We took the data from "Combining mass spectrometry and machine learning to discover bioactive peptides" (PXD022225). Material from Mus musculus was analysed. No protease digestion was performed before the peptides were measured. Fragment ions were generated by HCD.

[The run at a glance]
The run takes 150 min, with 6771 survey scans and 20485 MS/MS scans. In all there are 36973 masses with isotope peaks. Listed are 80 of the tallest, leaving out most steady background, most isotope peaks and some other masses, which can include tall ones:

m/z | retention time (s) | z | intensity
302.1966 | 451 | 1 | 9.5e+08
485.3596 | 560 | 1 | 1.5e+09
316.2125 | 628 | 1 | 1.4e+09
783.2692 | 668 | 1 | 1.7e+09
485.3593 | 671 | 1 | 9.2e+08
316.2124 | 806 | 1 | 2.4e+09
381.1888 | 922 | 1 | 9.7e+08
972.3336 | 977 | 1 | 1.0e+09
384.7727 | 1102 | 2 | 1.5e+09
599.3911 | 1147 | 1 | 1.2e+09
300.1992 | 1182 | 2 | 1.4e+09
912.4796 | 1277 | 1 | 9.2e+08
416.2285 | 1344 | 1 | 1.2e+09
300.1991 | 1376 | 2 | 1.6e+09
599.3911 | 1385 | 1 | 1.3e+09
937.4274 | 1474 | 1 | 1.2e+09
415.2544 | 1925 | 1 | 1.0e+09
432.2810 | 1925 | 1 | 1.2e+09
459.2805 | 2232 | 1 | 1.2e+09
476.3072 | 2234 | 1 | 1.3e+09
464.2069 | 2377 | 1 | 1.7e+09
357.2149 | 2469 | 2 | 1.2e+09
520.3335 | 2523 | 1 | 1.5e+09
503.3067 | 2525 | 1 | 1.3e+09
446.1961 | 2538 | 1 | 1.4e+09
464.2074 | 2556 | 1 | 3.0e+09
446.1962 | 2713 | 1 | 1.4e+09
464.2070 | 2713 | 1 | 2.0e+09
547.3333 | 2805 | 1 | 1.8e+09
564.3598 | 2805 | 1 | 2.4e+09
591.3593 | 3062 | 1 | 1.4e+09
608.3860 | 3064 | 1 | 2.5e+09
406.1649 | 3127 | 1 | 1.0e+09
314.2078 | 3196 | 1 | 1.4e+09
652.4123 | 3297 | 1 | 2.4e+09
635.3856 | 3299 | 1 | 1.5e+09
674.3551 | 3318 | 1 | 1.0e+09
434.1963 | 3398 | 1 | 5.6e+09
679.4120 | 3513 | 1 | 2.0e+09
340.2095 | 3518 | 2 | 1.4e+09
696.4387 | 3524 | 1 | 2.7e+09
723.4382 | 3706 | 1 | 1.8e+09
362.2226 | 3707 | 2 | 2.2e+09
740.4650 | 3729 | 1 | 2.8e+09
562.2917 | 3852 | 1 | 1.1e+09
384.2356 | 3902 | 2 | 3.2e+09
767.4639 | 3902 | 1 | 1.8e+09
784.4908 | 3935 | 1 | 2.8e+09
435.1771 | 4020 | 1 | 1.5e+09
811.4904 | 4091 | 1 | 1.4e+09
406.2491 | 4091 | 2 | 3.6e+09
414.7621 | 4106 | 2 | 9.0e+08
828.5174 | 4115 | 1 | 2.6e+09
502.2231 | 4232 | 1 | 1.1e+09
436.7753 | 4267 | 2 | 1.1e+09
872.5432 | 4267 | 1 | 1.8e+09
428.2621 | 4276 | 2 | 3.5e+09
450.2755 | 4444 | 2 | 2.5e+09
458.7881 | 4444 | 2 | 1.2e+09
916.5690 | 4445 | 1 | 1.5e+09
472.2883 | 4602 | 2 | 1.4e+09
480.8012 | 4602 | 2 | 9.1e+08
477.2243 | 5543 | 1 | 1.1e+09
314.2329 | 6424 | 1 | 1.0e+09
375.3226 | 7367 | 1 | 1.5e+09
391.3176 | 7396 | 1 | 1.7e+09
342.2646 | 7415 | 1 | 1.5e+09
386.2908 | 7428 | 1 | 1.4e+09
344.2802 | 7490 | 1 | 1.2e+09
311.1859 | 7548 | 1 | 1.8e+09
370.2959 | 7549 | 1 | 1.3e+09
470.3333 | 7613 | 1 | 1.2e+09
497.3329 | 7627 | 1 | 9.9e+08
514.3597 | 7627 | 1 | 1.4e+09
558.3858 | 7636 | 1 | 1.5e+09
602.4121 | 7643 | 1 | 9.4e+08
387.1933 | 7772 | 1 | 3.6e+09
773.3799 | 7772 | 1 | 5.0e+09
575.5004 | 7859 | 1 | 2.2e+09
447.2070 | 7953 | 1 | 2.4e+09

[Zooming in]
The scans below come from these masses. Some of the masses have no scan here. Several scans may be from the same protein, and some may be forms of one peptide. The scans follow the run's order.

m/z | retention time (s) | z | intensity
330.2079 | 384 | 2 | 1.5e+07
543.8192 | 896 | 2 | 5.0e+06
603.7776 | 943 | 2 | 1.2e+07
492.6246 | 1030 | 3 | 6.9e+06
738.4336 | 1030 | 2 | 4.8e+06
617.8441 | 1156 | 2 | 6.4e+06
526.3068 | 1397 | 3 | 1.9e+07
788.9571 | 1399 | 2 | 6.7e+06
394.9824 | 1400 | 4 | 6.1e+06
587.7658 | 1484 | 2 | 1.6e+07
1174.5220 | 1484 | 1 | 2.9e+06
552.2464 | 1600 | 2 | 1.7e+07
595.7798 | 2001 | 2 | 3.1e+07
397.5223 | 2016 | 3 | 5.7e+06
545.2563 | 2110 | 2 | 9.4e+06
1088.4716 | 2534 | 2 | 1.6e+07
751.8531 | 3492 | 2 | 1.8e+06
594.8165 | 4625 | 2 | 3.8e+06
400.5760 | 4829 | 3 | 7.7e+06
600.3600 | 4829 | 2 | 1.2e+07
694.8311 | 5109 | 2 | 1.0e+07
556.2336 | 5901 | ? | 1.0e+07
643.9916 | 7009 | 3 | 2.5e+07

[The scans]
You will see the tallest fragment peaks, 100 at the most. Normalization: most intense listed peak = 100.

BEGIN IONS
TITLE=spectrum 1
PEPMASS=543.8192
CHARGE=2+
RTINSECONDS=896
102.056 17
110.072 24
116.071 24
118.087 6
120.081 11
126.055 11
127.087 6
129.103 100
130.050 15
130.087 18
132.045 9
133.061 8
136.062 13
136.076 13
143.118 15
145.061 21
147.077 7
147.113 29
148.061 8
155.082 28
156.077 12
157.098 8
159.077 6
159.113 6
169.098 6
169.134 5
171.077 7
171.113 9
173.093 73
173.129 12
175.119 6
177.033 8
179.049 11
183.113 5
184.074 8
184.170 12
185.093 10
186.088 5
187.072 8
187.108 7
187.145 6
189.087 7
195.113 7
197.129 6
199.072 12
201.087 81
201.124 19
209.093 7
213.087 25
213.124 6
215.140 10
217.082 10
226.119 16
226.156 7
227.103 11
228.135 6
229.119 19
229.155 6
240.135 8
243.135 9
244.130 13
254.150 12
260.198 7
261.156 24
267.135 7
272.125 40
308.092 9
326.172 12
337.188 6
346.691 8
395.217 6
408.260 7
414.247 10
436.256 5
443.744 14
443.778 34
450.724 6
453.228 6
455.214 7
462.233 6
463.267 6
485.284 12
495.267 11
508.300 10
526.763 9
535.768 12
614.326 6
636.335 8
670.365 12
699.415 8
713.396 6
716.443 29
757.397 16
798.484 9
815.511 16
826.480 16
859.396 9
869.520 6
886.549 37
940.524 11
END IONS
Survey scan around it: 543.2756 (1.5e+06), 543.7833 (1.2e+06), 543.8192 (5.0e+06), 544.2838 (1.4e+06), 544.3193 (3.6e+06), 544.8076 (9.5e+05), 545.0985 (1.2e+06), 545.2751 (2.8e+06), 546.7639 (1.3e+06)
Fragment ions: 147.11: y1 +K, 261.16: y2 +N, 716.44: y6, 815.51: y7 +V, 408.26: y7²⁺, 886.55: y8 +A, 443.78: y8²⁺, 508.30: y9²⁺ +E, 201.09: b2 +AE, 272.13: b3 +A, 614.33: b6 +VSR, 713.40: b7 +V, 826.48: b8 +L, 940.52: b9 +N, 129.10: y1-H2O, 130.09: y1-NH3, 699.42: y6-NH3, 798.48: y7-NH3, 869.52: y8-NH3, 173.09: a2, 244.13: a3, 414.25: internal AVSR, 102.06: Imm-E
Candidate: AEAVSRVLNK
Reliability: near certain, 99%
Source protein: Copper transport protein ATOX1 (Atox1, O08997)

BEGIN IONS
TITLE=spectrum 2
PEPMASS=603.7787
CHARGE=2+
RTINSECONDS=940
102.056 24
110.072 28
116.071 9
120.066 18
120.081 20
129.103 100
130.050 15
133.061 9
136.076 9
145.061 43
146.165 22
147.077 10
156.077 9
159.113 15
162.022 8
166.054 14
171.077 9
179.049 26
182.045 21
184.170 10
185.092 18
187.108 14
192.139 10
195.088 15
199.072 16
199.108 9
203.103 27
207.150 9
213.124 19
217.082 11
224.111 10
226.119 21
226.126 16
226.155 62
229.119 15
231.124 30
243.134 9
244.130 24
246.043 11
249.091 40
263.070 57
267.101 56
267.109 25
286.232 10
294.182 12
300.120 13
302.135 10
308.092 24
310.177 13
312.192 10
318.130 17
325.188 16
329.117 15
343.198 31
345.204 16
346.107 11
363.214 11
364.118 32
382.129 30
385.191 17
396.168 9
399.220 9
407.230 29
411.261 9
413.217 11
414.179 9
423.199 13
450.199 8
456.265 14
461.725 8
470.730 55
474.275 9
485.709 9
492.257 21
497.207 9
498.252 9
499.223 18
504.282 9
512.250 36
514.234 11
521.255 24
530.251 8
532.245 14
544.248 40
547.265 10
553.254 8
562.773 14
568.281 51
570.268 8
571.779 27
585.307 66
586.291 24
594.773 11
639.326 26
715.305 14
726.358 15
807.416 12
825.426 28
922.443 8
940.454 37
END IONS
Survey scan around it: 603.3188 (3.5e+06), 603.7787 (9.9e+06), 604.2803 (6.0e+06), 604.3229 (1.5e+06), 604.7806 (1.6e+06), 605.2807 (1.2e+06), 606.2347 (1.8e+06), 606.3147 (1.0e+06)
Fragment ions: 120.07: y1 +T, 267.10: y2 +M[Oxidation], 382.13: y3 +D, 715.31: y6 +FSV, 226.16: b2 +PK, 363.21: b3 +H, 492.26: b4 +E, 639.33: b5 +F, 726.36: b6 +S, 825.43: b7 +V, 413.22: b7²⁺, 940.45: b8 +D, 470.73: b8²⁺, 544.25: b9²⁺ +M[Oxidation], 102.06: y1-H2O, 203.10: y2-CH4SO, 249.09: y2-H2O, 318.13: y3-CH4SO, 364.12: y3-H2O, 345.20: b3-H2O, 807.42: b7-H2O, 922.44: b8-H2O, 461.73: b8-H2O²⁺, 571.78: precursor-CH4SO²⁺, 594.77: precursor-H2O²⁺, 302.14: internal SVD, 396.17: internal HEF-H2O, 414.18: internal HEF, 110.07: Imm-H, 120.08: Imm-F
Candidate: PKHEFSVDM[Oxidation]T
Reliability: near certain, 99%
Source protein: Copper transport protein ATOX1 (Atox1, O08997)

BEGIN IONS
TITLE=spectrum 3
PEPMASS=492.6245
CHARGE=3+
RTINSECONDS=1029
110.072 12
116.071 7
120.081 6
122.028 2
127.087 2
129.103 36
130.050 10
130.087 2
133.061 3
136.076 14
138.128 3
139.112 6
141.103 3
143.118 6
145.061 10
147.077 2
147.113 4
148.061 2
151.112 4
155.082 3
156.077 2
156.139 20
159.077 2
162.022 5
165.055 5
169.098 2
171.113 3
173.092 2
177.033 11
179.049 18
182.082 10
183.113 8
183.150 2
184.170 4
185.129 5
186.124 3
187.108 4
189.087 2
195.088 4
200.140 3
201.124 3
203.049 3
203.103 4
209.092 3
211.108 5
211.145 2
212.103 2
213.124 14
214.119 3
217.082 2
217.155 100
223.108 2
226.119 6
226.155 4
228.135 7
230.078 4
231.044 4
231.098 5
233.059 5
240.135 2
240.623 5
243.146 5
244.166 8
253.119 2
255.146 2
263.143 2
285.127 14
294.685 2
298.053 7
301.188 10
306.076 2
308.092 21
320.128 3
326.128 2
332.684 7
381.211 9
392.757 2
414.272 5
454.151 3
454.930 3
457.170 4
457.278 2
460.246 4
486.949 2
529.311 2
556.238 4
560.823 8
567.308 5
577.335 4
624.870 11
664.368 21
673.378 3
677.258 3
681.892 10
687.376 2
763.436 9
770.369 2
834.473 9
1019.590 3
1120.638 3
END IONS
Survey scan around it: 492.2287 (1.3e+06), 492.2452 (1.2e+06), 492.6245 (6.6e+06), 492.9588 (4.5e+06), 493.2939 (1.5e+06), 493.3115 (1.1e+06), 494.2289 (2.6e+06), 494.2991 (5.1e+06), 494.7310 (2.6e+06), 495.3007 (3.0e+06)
Fragment ions: 147.11: y1 +K, 244.17: y2 +P, 301.19: y3 +G, 414.27: y4 +L, 577.34: y5 +Y, 664.37: y6 +S, 332.68: y6²⁺, 763.44: y7 +V, 834.47: y8 +A, 1019.59: y10 +GK, 1120.64: y11 +T, 560.82: y11²⁺, 624.87: y12²⁺ +K, 681.89: y13²⁺ +N, 454.93: y13³⁺, 228.14: b2 +LN, 457.28: b4 +KT, 129.10: y1-H2O, 130.09: y1-NH3, 226.16: y2-H2O, 673.38: y13-NH3²⁺, 211.11: b2-NH3, 200.14: a2, 486.95: precursor-NH3³⁺, 136.08: Imm-Y
Candidate: LNKTGKAVSYLGPK
Reliability: near certain, 99%
Source protein: Copper transport protein ATOX1 (Atox1, O08997)

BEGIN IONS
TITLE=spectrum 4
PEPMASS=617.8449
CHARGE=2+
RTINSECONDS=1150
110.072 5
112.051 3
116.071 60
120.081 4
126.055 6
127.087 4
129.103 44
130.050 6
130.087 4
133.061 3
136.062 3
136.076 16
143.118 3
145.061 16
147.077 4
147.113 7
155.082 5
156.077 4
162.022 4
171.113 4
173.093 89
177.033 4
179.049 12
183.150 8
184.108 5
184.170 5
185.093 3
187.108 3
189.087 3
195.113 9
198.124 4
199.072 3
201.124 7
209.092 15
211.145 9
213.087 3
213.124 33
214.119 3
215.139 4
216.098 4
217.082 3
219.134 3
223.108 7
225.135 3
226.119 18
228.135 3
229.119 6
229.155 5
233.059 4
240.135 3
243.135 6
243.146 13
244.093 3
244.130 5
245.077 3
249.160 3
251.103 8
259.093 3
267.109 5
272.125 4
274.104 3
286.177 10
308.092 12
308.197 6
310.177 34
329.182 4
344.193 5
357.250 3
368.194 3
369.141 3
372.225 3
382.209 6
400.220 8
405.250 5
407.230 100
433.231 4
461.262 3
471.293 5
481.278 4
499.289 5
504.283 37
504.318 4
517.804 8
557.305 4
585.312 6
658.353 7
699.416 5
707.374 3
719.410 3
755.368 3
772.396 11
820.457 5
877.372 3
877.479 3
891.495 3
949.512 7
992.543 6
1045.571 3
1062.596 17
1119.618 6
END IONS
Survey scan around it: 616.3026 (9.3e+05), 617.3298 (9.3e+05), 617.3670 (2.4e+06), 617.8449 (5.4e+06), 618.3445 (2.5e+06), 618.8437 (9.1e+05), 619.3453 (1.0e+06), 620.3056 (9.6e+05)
Fragment ions: 116.07: y1 +P, 173.09: y2 +G, 286.18: y3 +L, 891.50: y9, 992.54: y10 +T, 243.15: b2 +NK, 344.19: b3 +T, 699.42: b7, 949.51: b9 +SY, 1062.60: b10 +L, 1119.62: b11 +G, 155.08: y2-H2O, 225.14: b2-H2O, 226.12: b2-NH3, 1045.57: b10-NH3, 136.08: Imm-Y
Candidate: NKTGKAVSYLGP
Reliability: very likely, 95%
Source protein: Copper transport protein ATOX1 (Atox1, O08997)

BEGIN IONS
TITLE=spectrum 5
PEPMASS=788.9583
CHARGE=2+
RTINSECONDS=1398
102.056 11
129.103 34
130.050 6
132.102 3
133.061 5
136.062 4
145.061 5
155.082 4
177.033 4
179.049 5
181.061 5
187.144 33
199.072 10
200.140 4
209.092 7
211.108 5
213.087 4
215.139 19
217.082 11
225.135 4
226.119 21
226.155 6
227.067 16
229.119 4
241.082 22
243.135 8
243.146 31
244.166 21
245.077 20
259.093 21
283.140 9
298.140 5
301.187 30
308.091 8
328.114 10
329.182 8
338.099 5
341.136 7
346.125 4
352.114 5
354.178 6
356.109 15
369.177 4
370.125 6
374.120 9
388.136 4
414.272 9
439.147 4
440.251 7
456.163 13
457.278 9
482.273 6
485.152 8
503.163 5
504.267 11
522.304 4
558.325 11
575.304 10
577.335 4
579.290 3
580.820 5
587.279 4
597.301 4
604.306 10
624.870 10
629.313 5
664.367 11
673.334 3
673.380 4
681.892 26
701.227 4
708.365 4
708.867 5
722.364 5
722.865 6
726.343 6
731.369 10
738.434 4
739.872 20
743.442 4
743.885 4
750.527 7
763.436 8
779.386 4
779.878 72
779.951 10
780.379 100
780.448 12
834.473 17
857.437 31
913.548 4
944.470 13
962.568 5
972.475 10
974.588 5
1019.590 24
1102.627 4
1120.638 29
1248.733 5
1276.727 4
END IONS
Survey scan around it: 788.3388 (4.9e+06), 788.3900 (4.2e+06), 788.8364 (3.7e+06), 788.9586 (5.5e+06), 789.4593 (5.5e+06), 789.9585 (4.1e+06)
Compared with scan 3, this peptide measures about 101.05 Da heavier. Shared peaks include that scan's y5, y6, y7, y8, y10, y11, y12²⁺ and y13²⁺. Shifted by that mass: that scan's b2 to 329.18 (b3 here), b4 to 558.33 (b5 here).
Fragment ions: 244.17: y2 +PK, 301.19: y3 +G, 414.27: y4 +L, 577.34: y5 +Y, 664.37: y6 +S, 763.44: y7 +V, 834.47: y8 +A, 962.57: y9 +K, 1019.59: y10 +G, 1120.64: y11 +T, 1248.73: y12 +K, 624.87: y12²⁺, 681.89: y13²⁺ +N, 738.43: y14²⁺ +L, 215.14: b2 +TL, 329.18: b3 +N, 457.28: b4 +K, 558.33: b5 +T, 743.44: b7 +GK, 913.55: b9 +AV, 1276.73: b12 +SYL, 129.10: y1-H2O, 226.16: y2-H2O, 1102.63: y11-H2O, 673.38: y13-NH3²⁺, 440.25: b4-NH3, 187.14: a2, 779.95: precursor-H2O²⁺, 780.45: precursor-NH3²⁺
Candidate: TLNKTGKAVSYLGPK
Reliability: near certain, 99%
Source protein: Copper transport protein ATOX1 (Atox1, O08997)

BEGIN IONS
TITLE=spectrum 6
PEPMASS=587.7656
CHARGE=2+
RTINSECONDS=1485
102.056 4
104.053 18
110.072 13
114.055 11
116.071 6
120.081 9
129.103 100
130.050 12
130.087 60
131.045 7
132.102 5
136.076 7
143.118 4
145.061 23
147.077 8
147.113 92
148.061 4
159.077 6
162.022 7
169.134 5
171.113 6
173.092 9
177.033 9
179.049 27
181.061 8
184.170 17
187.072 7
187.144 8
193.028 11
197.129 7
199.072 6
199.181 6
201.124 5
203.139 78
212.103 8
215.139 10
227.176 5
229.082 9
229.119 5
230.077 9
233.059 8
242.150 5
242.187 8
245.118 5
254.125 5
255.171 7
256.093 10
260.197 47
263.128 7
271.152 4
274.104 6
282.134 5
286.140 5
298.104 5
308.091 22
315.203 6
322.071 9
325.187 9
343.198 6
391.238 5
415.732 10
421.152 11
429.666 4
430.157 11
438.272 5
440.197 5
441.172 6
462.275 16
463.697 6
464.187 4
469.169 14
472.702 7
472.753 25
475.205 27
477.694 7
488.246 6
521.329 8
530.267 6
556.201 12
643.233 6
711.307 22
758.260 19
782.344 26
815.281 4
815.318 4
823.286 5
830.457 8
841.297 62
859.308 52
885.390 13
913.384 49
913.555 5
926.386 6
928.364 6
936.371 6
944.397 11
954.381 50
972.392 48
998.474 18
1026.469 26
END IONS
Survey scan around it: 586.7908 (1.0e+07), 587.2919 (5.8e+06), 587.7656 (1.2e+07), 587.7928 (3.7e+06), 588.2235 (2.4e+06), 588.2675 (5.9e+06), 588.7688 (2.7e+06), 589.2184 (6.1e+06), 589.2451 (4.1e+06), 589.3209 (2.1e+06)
Fragment ions: 203.14: y2 +LA, 469.17: b4, 556.20: b5 +S, 643.23: b6 +S, 758.26: b7 +D, 859.31: b8 +T, 430.16: b8²⁺, 972.39: b9 +L, 841.30: b8-H2O, 421.15: b8-H2O²⁺, 954.38: b9-H2O, 477.69: b9-H2O²⁺, 441.17: a4, 944.40: a9, 102.06: Imm-E, 110.07: Imm-H
Candidate: DSEHSSDTLLA
Reliability: near certain, 99%
Source protein: Copper transport protein ATOX1 (Atox1, O08997)

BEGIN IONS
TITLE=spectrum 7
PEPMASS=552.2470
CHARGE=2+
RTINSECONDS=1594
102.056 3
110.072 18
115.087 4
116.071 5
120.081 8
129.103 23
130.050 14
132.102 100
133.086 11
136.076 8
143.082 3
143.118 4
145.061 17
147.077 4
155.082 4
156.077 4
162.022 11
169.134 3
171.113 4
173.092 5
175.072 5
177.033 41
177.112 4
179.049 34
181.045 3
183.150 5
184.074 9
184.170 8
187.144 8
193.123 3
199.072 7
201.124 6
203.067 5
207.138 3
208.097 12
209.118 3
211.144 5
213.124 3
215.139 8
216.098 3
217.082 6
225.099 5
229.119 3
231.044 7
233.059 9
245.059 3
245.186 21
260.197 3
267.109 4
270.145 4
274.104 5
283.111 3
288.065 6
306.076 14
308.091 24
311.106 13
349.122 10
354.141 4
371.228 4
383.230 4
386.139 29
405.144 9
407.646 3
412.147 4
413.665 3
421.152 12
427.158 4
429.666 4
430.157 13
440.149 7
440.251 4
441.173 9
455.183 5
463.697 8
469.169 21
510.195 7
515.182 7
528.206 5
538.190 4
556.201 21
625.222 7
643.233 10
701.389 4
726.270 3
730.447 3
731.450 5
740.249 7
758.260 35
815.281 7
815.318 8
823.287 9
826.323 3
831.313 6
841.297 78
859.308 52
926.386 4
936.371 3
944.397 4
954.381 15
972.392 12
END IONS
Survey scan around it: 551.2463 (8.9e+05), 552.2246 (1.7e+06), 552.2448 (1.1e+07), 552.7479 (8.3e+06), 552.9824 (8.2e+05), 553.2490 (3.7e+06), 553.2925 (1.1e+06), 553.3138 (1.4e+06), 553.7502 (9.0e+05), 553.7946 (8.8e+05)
Relative to scan 6, this peptide measures about 71.04 Da lighter. Recurring here: that scan's b4, b5, b6, b7, b8, b8²⁺ and b9. Shifted by that mass: that scan's y2 to 132.10 (y1 here).
Fragment ions: 132.10: y1 +L, 245.19: y2 +L, 203.07: b2 +DS, 469.17: b4 +EH, 556.20: b5 +S, 643.23: b6 +S, 758.26: b7 +D, 859.31: b8 +T, 430.16: b8²⁺, 972.39: b9 +L, 538.19: b5-H2O, 625.22: b6-H2O, 740.25: b7-H2O, 841.30: b8-H2O, 421.15: b8-H2O²⁺, 954.38: b9-H2O, 175.07: a2, 441.17: a4, 528.21: a5, 831.31: a8, 944.40: a9, 187.14: internal TL-CO, 199.07: internal SE-H2O, 215.14: internal TL, 217.08: internal SE, 225.10: internal HS, 267.11: internal EH, 354.14: internal SEH, 427.16: internal HSSD, 102.06: Imm-E, 110.07: Imm-H
Candidate: DSEHSSDTLL
Reliability: near certain, 98%
Source protein: Copper transport protein ATOX1 (Atox1, O08997)

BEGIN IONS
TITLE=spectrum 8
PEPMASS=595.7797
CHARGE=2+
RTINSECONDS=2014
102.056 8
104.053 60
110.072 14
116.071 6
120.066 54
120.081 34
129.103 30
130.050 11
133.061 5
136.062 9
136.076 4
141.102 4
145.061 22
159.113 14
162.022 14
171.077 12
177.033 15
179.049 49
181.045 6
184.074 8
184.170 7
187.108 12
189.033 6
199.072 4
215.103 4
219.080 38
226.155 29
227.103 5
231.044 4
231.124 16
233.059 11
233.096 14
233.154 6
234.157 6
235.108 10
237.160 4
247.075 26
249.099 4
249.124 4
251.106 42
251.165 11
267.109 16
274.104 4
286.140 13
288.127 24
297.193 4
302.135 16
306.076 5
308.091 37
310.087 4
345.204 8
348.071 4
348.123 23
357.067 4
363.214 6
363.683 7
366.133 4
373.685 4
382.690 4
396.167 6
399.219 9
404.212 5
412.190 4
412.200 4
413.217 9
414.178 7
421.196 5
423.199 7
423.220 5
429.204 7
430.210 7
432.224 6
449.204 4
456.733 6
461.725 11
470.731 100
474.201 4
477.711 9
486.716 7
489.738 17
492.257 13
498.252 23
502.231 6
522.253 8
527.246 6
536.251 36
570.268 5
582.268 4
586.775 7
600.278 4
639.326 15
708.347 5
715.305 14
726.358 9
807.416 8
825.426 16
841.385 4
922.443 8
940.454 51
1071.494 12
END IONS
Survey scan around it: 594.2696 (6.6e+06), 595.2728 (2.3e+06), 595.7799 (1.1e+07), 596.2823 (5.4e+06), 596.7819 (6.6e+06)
Relative to scan 2, the neutral mass is about 16.00 Da lighter. Shared peaks include that scan's b4, b5, b6, b7, b7²⁺, b8, b8²⁺ and y1. Moved by the same mass, divided by the ion's charge: that scan's b9²⁺ to 536.25, y2 to 251.11, y3 to 366.13.
Fragment ions: 120.07: y1 +T, 251.11: y2 +M, 366.13: y3 +D, 226.16: b2 +PK, 363.21: b3 +H, 492.26: b4 +E, 639.33: b5 +F, 726.36: b6 +S, 363.68: b6²⁺, 825.43: b7 +V, 413.22: b7²⁺, 940.45: b8 +D, 470.73: b8²⁺, 1071.49: b9 +M, 536.25: b9²⁺, 102.06: y1-H2O, 233.10: y2-H2O, 348.12: y3-H2O, 474.20: y8-H2O²⁺, 345.20: b3-H2O, 708.35: b6-H2O, 807.42: b7-H2O, 404.21: b7-H2O²⁺, 922.44: b8-H2O, 461.73: b8-H2O²⁺, 527.25: b9-H2O²⁺, 586.78: precursor-H2O²⁺, 159.11: internal SV-CO, 187.11: internal SV, 215.10: internal VD, 219.08: internal DM-CO, 235.11: internal FS, 247.08: internal DM, 249.10: internal HE-H2O, 267.11: internal HE, 302.14: internal SVD, 396.17: internal HEF-H2O, 414.18: internal HEF, 449.20: internal FSVD, 104.05: Imm-M, 110.07: Imm-H, 120.08: Imm-F
Candidate: PKHEFSVDMT
Reliability: near certain, 99%
Source protein: Copper transport protein ATOX1 (Atox1, O08997)

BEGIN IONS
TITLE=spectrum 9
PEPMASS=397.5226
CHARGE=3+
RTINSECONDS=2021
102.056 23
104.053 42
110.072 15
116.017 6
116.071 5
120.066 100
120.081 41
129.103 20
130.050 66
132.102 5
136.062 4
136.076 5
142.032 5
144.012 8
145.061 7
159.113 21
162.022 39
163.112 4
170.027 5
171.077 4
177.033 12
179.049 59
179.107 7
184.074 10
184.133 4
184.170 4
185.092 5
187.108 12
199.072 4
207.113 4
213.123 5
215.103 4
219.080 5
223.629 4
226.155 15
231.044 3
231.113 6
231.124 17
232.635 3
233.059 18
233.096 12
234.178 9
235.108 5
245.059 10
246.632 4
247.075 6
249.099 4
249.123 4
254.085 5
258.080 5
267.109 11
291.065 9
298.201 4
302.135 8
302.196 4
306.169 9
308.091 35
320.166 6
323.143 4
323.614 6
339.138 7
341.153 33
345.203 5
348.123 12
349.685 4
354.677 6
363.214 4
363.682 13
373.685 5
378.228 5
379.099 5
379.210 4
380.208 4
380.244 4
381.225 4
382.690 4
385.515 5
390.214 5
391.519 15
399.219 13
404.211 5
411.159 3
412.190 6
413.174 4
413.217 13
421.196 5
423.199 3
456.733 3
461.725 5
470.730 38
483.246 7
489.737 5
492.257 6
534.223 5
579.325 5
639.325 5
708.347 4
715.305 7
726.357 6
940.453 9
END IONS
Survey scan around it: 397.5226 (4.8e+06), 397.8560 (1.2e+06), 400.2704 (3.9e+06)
The same neutral mass as scan 8, at another charge and at about the same time. The peaks in common include that scan's b4, b5, b6, b6²⁺, b7²⁺, b8, b8²⁺ and y1.
Fragment ions: 120.07: y1 +T, 226.16: b2 +PK, 363.21: b3 +H, 492.26: b4 +E, 246.63: b4²⁺, 639.33: b5 +F, 320.17: b5²⁺, 726.36: b6 +S, 363.68: b6²⁺, 413.22: b7²⁺ +V, 940.45: b8 +D, 470.73: b8²⁺, 102.06: y1-H2O, 233.10: y2-H2O, 348.12: y3-H2O, 534.22: y5-H2O, 345.20: b3-H2O, 708.35: b6-H2O, 354.68: b6-H2O²⁺, 404.21: b7-H2O²⁺, 461.73: b8-H2O²⁺, 391.52: precursor-H2O³⁺, 302.14: internal SVD, 104.05: Imm-M, 110.07: Imm-H, 120.08: Imm-F
Candidate: PKHEFSVDMT
Reliability: near certain, 99%
Source protein: Copper transport protein ATOX1 (Atox1, O08997)

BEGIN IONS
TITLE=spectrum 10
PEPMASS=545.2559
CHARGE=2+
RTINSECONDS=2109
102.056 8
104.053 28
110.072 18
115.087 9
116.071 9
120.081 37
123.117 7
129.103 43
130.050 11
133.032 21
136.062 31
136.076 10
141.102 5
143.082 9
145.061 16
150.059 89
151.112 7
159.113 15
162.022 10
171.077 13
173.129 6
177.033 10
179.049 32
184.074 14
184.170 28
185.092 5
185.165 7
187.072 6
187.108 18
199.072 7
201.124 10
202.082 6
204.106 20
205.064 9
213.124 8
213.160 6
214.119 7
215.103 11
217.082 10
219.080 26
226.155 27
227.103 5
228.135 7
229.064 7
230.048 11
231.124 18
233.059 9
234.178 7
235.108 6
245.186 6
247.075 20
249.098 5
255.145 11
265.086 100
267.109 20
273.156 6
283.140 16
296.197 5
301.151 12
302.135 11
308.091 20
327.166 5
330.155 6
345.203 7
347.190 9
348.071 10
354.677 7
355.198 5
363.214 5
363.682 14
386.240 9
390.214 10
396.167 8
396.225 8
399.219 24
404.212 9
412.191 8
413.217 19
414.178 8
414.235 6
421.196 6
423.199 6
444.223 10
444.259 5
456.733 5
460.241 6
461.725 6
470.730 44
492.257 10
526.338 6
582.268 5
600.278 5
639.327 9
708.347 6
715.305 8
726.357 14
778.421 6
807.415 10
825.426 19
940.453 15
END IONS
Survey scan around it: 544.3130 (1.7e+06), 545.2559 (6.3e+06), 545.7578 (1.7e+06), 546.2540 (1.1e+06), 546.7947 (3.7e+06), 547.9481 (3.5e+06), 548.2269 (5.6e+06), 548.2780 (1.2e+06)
Against scan 8, the neutral mass is about 101.05 Da lighter. Recurring here: that scan's b4, b5, b6, b6²⁺, b7, b7²⁺, b8 and b8²⁺. Shifted by that mass: that scan's y2 to 150.06 (y1 here), y3 to 265.09 (y2 here).
Fragment ions: 150.06: y1 +M, 265.09: y2 +D, 226.16: b2 +PK, 363.21: b3 +H, 492.26: b4 +E, 639.33: b5 +F, 726.36: b6 +S, 363.68: b6²⁺, 825.43: b7 +V, 413.22: b7²⁺, 940.45: b8 +D, 470.73: b8²⁺, 247.08: y2-H2O, 345.20: b3-H2O, 708.35: b6-H2O, 354.68: b6-H2O²⁺, 807.42: b7-H2O, 404.21: b7-H2O²⁺, 461.73: b8-H2O²⁺, 302.14: internal SVD, 396.17: internal HEF-H2O, 414.18: internal HEF, 102.06: Imm-E, 104.05: Imm-M, 110.07: Imm-H, 120.08: Imm-F
Candidate: PKHEFSVDM
Reliability: near certain, 99%
Source protein: Copper transport protein ATOX1 (Atox1, O08997)

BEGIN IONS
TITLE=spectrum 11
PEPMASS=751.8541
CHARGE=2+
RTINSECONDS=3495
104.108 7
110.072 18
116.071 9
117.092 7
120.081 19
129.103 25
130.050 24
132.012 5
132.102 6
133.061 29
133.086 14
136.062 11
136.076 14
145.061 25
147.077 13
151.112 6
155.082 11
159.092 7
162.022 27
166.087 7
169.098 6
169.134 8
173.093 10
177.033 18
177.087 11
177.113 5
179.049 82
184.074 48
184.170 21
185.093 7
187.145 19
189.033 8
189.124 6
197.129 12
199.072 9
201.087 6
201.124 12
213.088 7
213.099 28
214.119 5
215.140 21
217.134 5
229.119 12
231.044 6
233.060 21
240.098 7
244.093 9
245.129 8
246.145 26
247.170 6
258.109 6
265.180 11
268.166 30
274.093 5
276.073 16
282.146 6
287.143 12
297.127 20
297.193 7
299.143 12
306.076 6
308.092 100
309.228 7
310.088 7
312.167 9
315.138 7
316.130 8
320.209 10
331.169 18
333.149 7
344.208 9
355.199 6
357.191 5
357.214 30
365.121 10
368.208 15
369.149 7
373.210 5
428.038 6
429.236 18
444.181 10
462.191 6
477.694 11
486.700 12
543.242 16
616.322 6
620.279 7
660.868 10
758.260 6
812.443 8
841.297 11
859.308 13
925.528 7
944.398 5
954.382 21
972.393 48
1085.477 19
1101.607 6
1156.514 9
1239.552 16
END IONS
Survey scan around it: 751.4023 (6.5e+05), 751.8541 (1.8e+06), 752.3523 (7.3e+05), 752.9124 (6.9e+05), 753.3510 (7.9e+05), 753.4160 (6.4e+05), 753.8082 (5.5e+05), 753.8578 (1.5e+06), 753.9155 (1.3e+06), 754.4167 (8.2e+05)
Against scan 6, the neutral mass is about 328.18 Da heavier. Shared peaks include that scan's b7, b8 and b9.
Fragment ions: 133.06: y1 +N, 246.15: y2 +L, 758.26: b7, 859.31: b8 +T, 972.39: b9 +L, 486.70: b9²⁺, 1085.48: b10 +L, 543.24: b10²⁺, 1156.51: b11 +A, 229.12: y2-NH3, 841.30: b8-H2O, 954.38: b9-H2O, 477.69: b9-H2O²⁺, 1239.55: b12-H2O, 620.28: b12-H2O²⁺, 944.40: a9, 110.07: Imm-H
Candidate: DSEHSSDTLLATLN
Reliability: near certain, 99%
Source protein: Copper transport protein ATOX1 (Atox1, O08997)

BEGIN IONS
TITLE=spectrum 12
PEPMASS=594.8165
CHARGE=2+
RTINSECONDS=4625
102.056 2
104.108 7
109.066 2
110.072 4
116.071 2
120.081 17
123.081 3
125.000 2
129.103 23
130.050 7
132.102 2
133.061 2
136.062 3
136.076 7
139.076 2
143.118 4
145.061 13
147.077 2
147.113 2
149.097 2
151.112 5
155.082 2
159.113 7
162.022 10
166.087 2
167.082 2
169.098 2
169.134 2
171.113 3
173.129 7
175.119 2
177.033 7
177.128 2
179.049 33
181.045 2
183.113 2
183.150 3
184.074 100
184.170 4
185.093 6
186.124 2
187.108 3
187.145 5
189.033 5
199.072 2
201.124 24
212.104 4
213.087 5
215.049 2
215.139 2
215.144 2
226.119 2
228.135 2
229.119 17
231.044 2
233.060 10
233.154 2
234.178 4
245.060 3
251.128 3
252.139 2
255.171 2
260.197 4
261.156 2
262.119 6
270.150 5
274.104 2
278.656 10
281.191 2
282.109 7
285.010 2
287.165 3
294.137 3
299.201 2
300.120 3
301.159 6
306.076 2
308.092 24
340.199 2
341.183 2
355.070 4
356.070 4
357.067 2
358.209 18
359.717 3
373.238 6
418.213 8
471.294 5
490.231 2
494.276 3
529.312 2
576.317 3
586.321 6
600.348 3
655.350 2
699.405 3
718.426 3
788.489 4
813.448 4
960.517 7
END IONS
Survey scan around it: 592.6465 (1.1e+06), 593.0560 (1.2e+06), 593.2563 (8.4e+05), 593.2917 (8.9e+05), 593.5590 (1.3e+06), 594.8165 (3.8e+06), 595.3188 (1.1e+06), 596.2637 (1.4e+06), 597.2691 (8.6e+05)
Fragment ions: 147.11: y1 +K, 261.16: y2 +N, 358.21: y3 +P, 471.29: y4 +L, 586.32: y5 +D, 699.41: y6 +I, 813.45: y7 +N, 960.52: y8 +F, 229.12: b2 +VE, 490.23: b4 +FN, 129.10: y1-H2O, 340.20: y3-H2O, 341.18: y3-NH3, 201.12: a2, 102.06: Imm-E, 120.08: Imm-F
Candidate: VEFNIDLPNK
Reliability: near certain, 99%
Source protein: Copper transport protein ATOX1 (Atox1, O08997)

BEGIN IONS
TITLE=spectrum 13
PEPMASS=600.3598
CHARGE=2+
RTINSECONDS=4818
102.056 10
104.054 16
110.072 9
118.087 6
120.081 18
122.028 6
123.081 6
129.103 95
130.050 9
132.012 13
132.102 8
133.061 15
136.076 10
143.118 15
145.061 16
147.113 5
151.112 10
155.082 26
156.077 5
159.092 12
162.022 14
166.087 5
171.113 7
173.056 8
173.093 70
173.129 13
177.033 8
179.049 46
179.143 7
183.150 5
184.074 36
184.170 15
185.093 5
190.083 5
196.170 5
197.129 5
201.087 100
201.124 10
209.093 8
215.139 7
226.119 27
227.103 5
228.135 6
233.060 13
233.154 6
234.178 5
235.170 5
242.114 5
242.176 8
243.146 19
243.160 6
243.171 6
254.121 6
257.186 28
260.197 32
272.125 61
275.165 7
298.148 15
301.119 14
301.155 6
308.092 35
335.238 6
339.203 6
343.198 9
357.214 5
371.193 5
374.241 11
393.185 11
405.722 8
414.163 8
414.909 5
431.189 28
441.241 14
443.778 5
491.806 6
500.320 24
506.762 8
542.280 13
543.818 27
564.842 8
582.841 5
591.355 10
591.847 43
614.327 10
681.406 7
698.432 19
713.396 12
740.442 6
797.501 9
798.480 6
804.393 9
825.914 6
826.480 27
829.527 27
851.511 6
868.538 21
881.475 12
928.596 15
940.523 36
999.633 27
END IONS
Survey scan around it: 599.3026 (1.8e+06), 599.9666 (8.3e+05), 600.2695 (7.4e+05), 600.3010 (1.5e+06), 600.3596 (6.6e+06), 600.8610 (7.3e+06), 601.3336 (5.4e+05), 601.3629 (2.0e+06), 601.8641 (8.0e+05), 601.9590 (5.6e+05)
Compared with scan 1, the neutral mass is about 113.08 Da heavier. The peaks in common include that scan's b2, b3, b6, b7, b8 and b9. Moved by the same mass: that scan's y1 to 260.20 (y2 here), y2 to 374.24 (y3 here), y6 to 829.53 (y7 here), y7 to 928.60 (y8 here), y8 to 999.63 (y9 here).
Fragment ions: 132.10: y1 +L, 260.20: y2 +K, 374.24: y3 +N, 829.53: y7, 928.60: y8 +V, 999.63: y9 +A, 500.32: y9²⁺, 564.84: y10²⁺ +E, 201.09: b2 +AE, 272.13: b3 +A, 371.19: b4 +V, 614.33: b6 +SR, 713.40: b7 +V, 826.48: b8 +L, 940.52: b9 +N, 243.17: y2-NH3, 357.21: y3-NH3, 491.81: y9-NH3²⁺, 173.09: a2, 343.20: a4, 798.48: a8, 591.36: precursor-H2O²⁺, 591.85: precursor-NH3²⁺, 102.06: Imm-E
Candidate: AEAVSRVLNKL
Reliability: near certain, 99%
Source protein: Copper transport protein ATOX1 (Atox1, O08997)

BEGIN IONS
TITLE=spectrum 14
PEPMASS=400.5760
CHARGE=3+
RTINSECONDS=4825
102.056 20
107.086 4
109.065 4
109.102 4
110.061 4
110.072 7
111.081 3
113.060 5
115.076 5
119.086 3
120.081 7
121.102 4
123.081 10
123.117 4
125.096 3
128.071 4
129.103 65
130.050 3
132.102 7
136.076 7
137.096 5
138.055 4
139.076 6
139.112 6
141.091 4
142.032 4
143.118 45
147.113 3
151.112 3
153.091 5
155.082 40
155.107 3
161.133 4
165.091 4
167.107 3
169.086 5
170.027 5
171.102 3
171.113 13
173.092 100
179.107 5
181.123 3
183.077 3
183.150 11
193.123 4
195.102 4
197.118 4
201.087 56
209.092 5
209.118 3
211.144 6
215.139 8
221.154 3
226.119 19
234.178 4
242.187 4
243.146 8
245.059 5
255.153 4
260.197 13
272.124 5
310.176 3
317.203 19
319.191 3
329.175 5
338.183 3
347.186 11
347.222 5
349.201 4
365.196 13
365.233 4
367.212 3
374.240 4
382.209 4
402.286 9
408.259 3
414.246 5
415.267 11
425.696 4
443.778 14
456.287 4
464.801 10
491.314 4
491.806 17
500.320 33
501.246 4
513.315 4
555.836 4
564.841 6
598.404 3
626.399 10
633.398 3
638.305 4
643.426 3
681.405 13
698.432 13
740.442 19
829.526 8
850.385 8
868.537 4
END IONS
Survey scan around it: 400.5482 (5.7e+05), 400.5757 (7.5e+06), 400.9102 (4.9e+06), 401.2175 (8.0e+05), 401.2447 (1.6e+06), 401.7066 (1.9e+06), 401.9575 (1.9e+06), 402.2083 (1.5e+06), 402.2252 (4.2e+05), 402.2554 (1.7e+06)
Same neutral mass as scan 13, in a different charge state and at about the same time. Recurring here: that scan's b2, b3, y1, y2, y3, y7, y9²⁺ and y10²⁺.
Fragment ions: 132.10: y1 +L, 260.20: y2 +K, 374.24: y3 +N, 829.53: y7, 415.27: y7²⁺, 464.80: y8²⁺ +V, 500.32: y9²⁺ +A, 564.84: y10²⁺ +E, 201.09: b2 +AE, 272.12: b3 +A, 242.19: y2-H2O, 456.29: y8-NH3²⁺, 491.31: y9-H2O²⁺, 491.81: y9-NH3²⁺, 555.84: y10-H2O²⁺, 183.08: b2-H2O, 173.09: a2, 414.25: internal AVSR, 102.06: Imm-E
Candidate: AEAVSRVLNKL
Reliability: near certain, 98%
Source protein: Copper transport protein ATOX1 (Atox1, O08997)

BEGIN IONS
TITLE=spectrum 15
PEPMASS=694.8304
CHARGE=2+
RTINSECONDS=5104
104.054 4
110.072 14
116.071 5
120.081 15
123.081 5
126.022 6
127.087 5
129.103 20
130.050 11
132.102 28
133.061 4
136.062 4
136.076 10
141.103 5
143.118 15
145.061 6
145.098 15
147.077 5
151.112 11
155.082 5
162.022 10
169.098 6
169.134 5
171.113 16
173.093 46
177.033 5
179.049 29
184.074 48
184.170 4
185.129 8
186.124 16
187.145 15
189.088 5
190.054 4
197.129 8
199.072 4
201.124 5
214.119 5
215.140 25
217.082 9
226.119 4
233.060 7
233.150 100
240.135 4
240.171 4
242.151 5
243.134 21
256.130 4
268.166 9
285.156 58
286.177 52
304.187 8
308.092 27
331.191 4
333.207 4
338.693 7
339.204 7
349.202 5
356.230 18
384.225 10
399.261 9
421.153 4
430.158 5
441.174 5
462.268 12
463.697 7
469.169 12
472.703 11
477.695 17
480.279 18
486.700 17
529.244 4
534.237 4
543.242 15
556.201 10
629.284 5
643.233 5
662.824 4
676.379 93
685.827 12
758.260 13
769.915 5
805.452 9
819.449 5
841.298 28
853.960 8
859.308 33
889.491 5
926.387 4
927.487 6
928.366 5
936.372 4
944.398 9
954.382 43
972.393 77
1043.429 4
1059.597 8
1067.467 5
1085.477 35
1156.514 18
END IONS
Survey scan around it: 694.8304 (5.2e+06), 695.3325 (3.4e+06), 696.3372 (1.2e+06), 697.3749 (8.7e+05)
Compared with scan 11, the neutral mass is about 114.05 Da lighter. Shared peaks include scan 11's b7, b8, b9, b9²⁺, b10, b10²⁺ and b11. Shifted by that mass: scan 11's y2 to 132.10 (y1 here).
Fragment ions: 132.10: y1 +L, 233.15: y2 +T, 304.19: y3 +A, 469.17: b4, 556.20: b5 +S, 643.23: b6 +S, 758.26: b7 +D, 859.31: b8 +T, 430.16: b8²⁺, 972.39: b9 +L, 486.70: b9²⁺, 1085.48: b10 +L, 543.24: b10²⁺, 1156.51: b11 +A, 629.28: b12²⁺ +T, 215.14: y2-H2O, 286.18: y3-H2O, 399.26: y4-H2O, 841.30: b8-H2O, 421.15: b8-H2O²⁺, 954.38: b9-H2O, 477.70: b9-H2O²⁺, 1067.47: b10-H2O, 534.24: b10-H2O²⁺, 441.17: a4, 944.40: a9, 685.83: precursor-H2O²⁺, 145.10: internal AT-CO, 155.08: internal AT-H2O, 173.09: internal AT, 185.13: internal LA, 189.09: internal SE-CO, 199.07: internal SE-H2O, 217.08: internal SE, 110.07: Imm-H
Candidate: DSEHSSDTLLATL
Reliability: near certain, 99%
Source protein: Copper transport protein ATOX1 (Atox1, O08997)

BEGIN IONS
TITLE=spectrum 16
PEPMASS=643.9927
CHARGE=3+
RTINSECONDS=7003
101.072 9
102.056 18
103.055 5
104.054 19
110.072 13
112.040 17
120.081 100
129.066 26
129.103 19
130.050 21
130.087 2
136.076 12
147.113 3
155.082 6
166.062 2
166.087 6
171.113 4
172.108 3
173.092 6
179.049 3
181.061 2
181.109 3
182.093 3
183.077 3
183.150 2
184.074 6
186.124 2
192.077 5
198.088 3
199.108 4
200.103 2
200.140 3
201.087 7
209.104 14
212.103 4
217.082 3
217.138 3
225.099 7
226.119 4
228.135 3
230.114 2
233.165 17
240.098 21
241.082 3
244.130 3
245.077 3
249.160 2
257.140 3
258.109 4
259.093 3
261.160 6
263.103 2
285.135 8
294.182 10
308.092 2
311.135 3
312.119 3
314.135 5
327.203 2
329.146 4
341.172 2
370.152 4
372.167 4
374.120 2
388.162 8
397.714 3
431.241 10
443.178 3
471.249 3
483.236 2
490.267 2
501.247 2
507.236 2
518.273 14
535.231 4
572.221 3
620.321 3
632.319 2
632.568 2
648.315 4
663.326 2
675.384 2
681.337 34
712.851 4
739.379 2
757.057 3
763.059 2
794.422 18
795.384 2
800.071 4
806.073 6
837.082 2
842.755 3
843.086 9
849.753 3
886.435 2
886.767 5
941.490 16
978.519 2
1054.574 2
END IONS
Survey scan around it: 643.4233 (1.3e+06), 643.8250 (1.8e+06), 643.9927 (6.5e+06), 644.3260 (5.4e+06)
Fragment ions: no ion series assigned
Candidate: not identified

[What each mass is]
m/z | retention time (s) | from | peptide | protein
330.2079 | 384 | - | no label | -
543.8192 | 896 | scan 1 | AEAVSRVLNK | Atox1
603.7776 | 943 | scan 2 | PKHEFSVDM[Oxidation]T | Atox1
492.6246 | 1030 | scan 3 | LNKTGKAVSYLGPK | Atox1
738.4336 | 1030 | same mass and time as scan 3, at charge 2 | LNKTGKAVSYLGPK | Atox1
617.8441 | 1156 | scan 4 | NKTGKAVSYLGP | Atox1
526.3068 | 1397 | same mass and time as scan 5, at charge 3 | TLNKTGKAVSYLGPK | Atox1
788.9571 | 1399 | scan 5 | TLNKTGKAVSYLGPK | Atox1
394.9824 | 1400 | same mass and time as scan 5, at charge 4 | TLNKTGKAVSYLGPK | Atox1
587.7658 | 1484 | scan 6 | DSEHSSDTLLA | Atox1
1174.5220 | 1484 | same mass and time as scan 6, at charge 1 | DSEHSSDTLLA | Atox1
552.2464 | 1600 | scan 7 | DSEHSSDTLL | Atox1
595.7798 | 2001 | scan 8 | PKHEFSVDMT | Atox1
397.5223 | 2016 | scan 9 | PKHEFSVDMT | Atox1
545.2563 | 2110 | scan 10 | PKHEFSVDM | Atox1
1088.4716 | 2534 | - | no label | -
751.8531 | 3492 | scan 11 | DSEHSSDTLLATLN | Atox1
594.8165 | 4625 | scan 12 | VEFNIDLPNK | Atox1
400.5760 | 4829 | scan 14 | AEAVSRVLNKL | Atox1
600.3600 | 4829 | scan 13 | AEAVSRVLNKL | Atox1
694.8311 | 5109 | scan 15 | DSEHSSDTLLATL | Atox1
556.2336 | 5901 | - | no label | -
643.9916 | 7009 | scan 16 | no label | -

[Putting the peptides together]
- Scans 1, 2, 3, 4, 5, 6, 7, 8, 9, 10, 11, 12, 13, 14 and 15: 12 peptides of Copper transport protein ATOX1 (Atox1, O08997). These scans cover residues 2-11, 16-26, 29-38 and 43-68 of its 68 residues.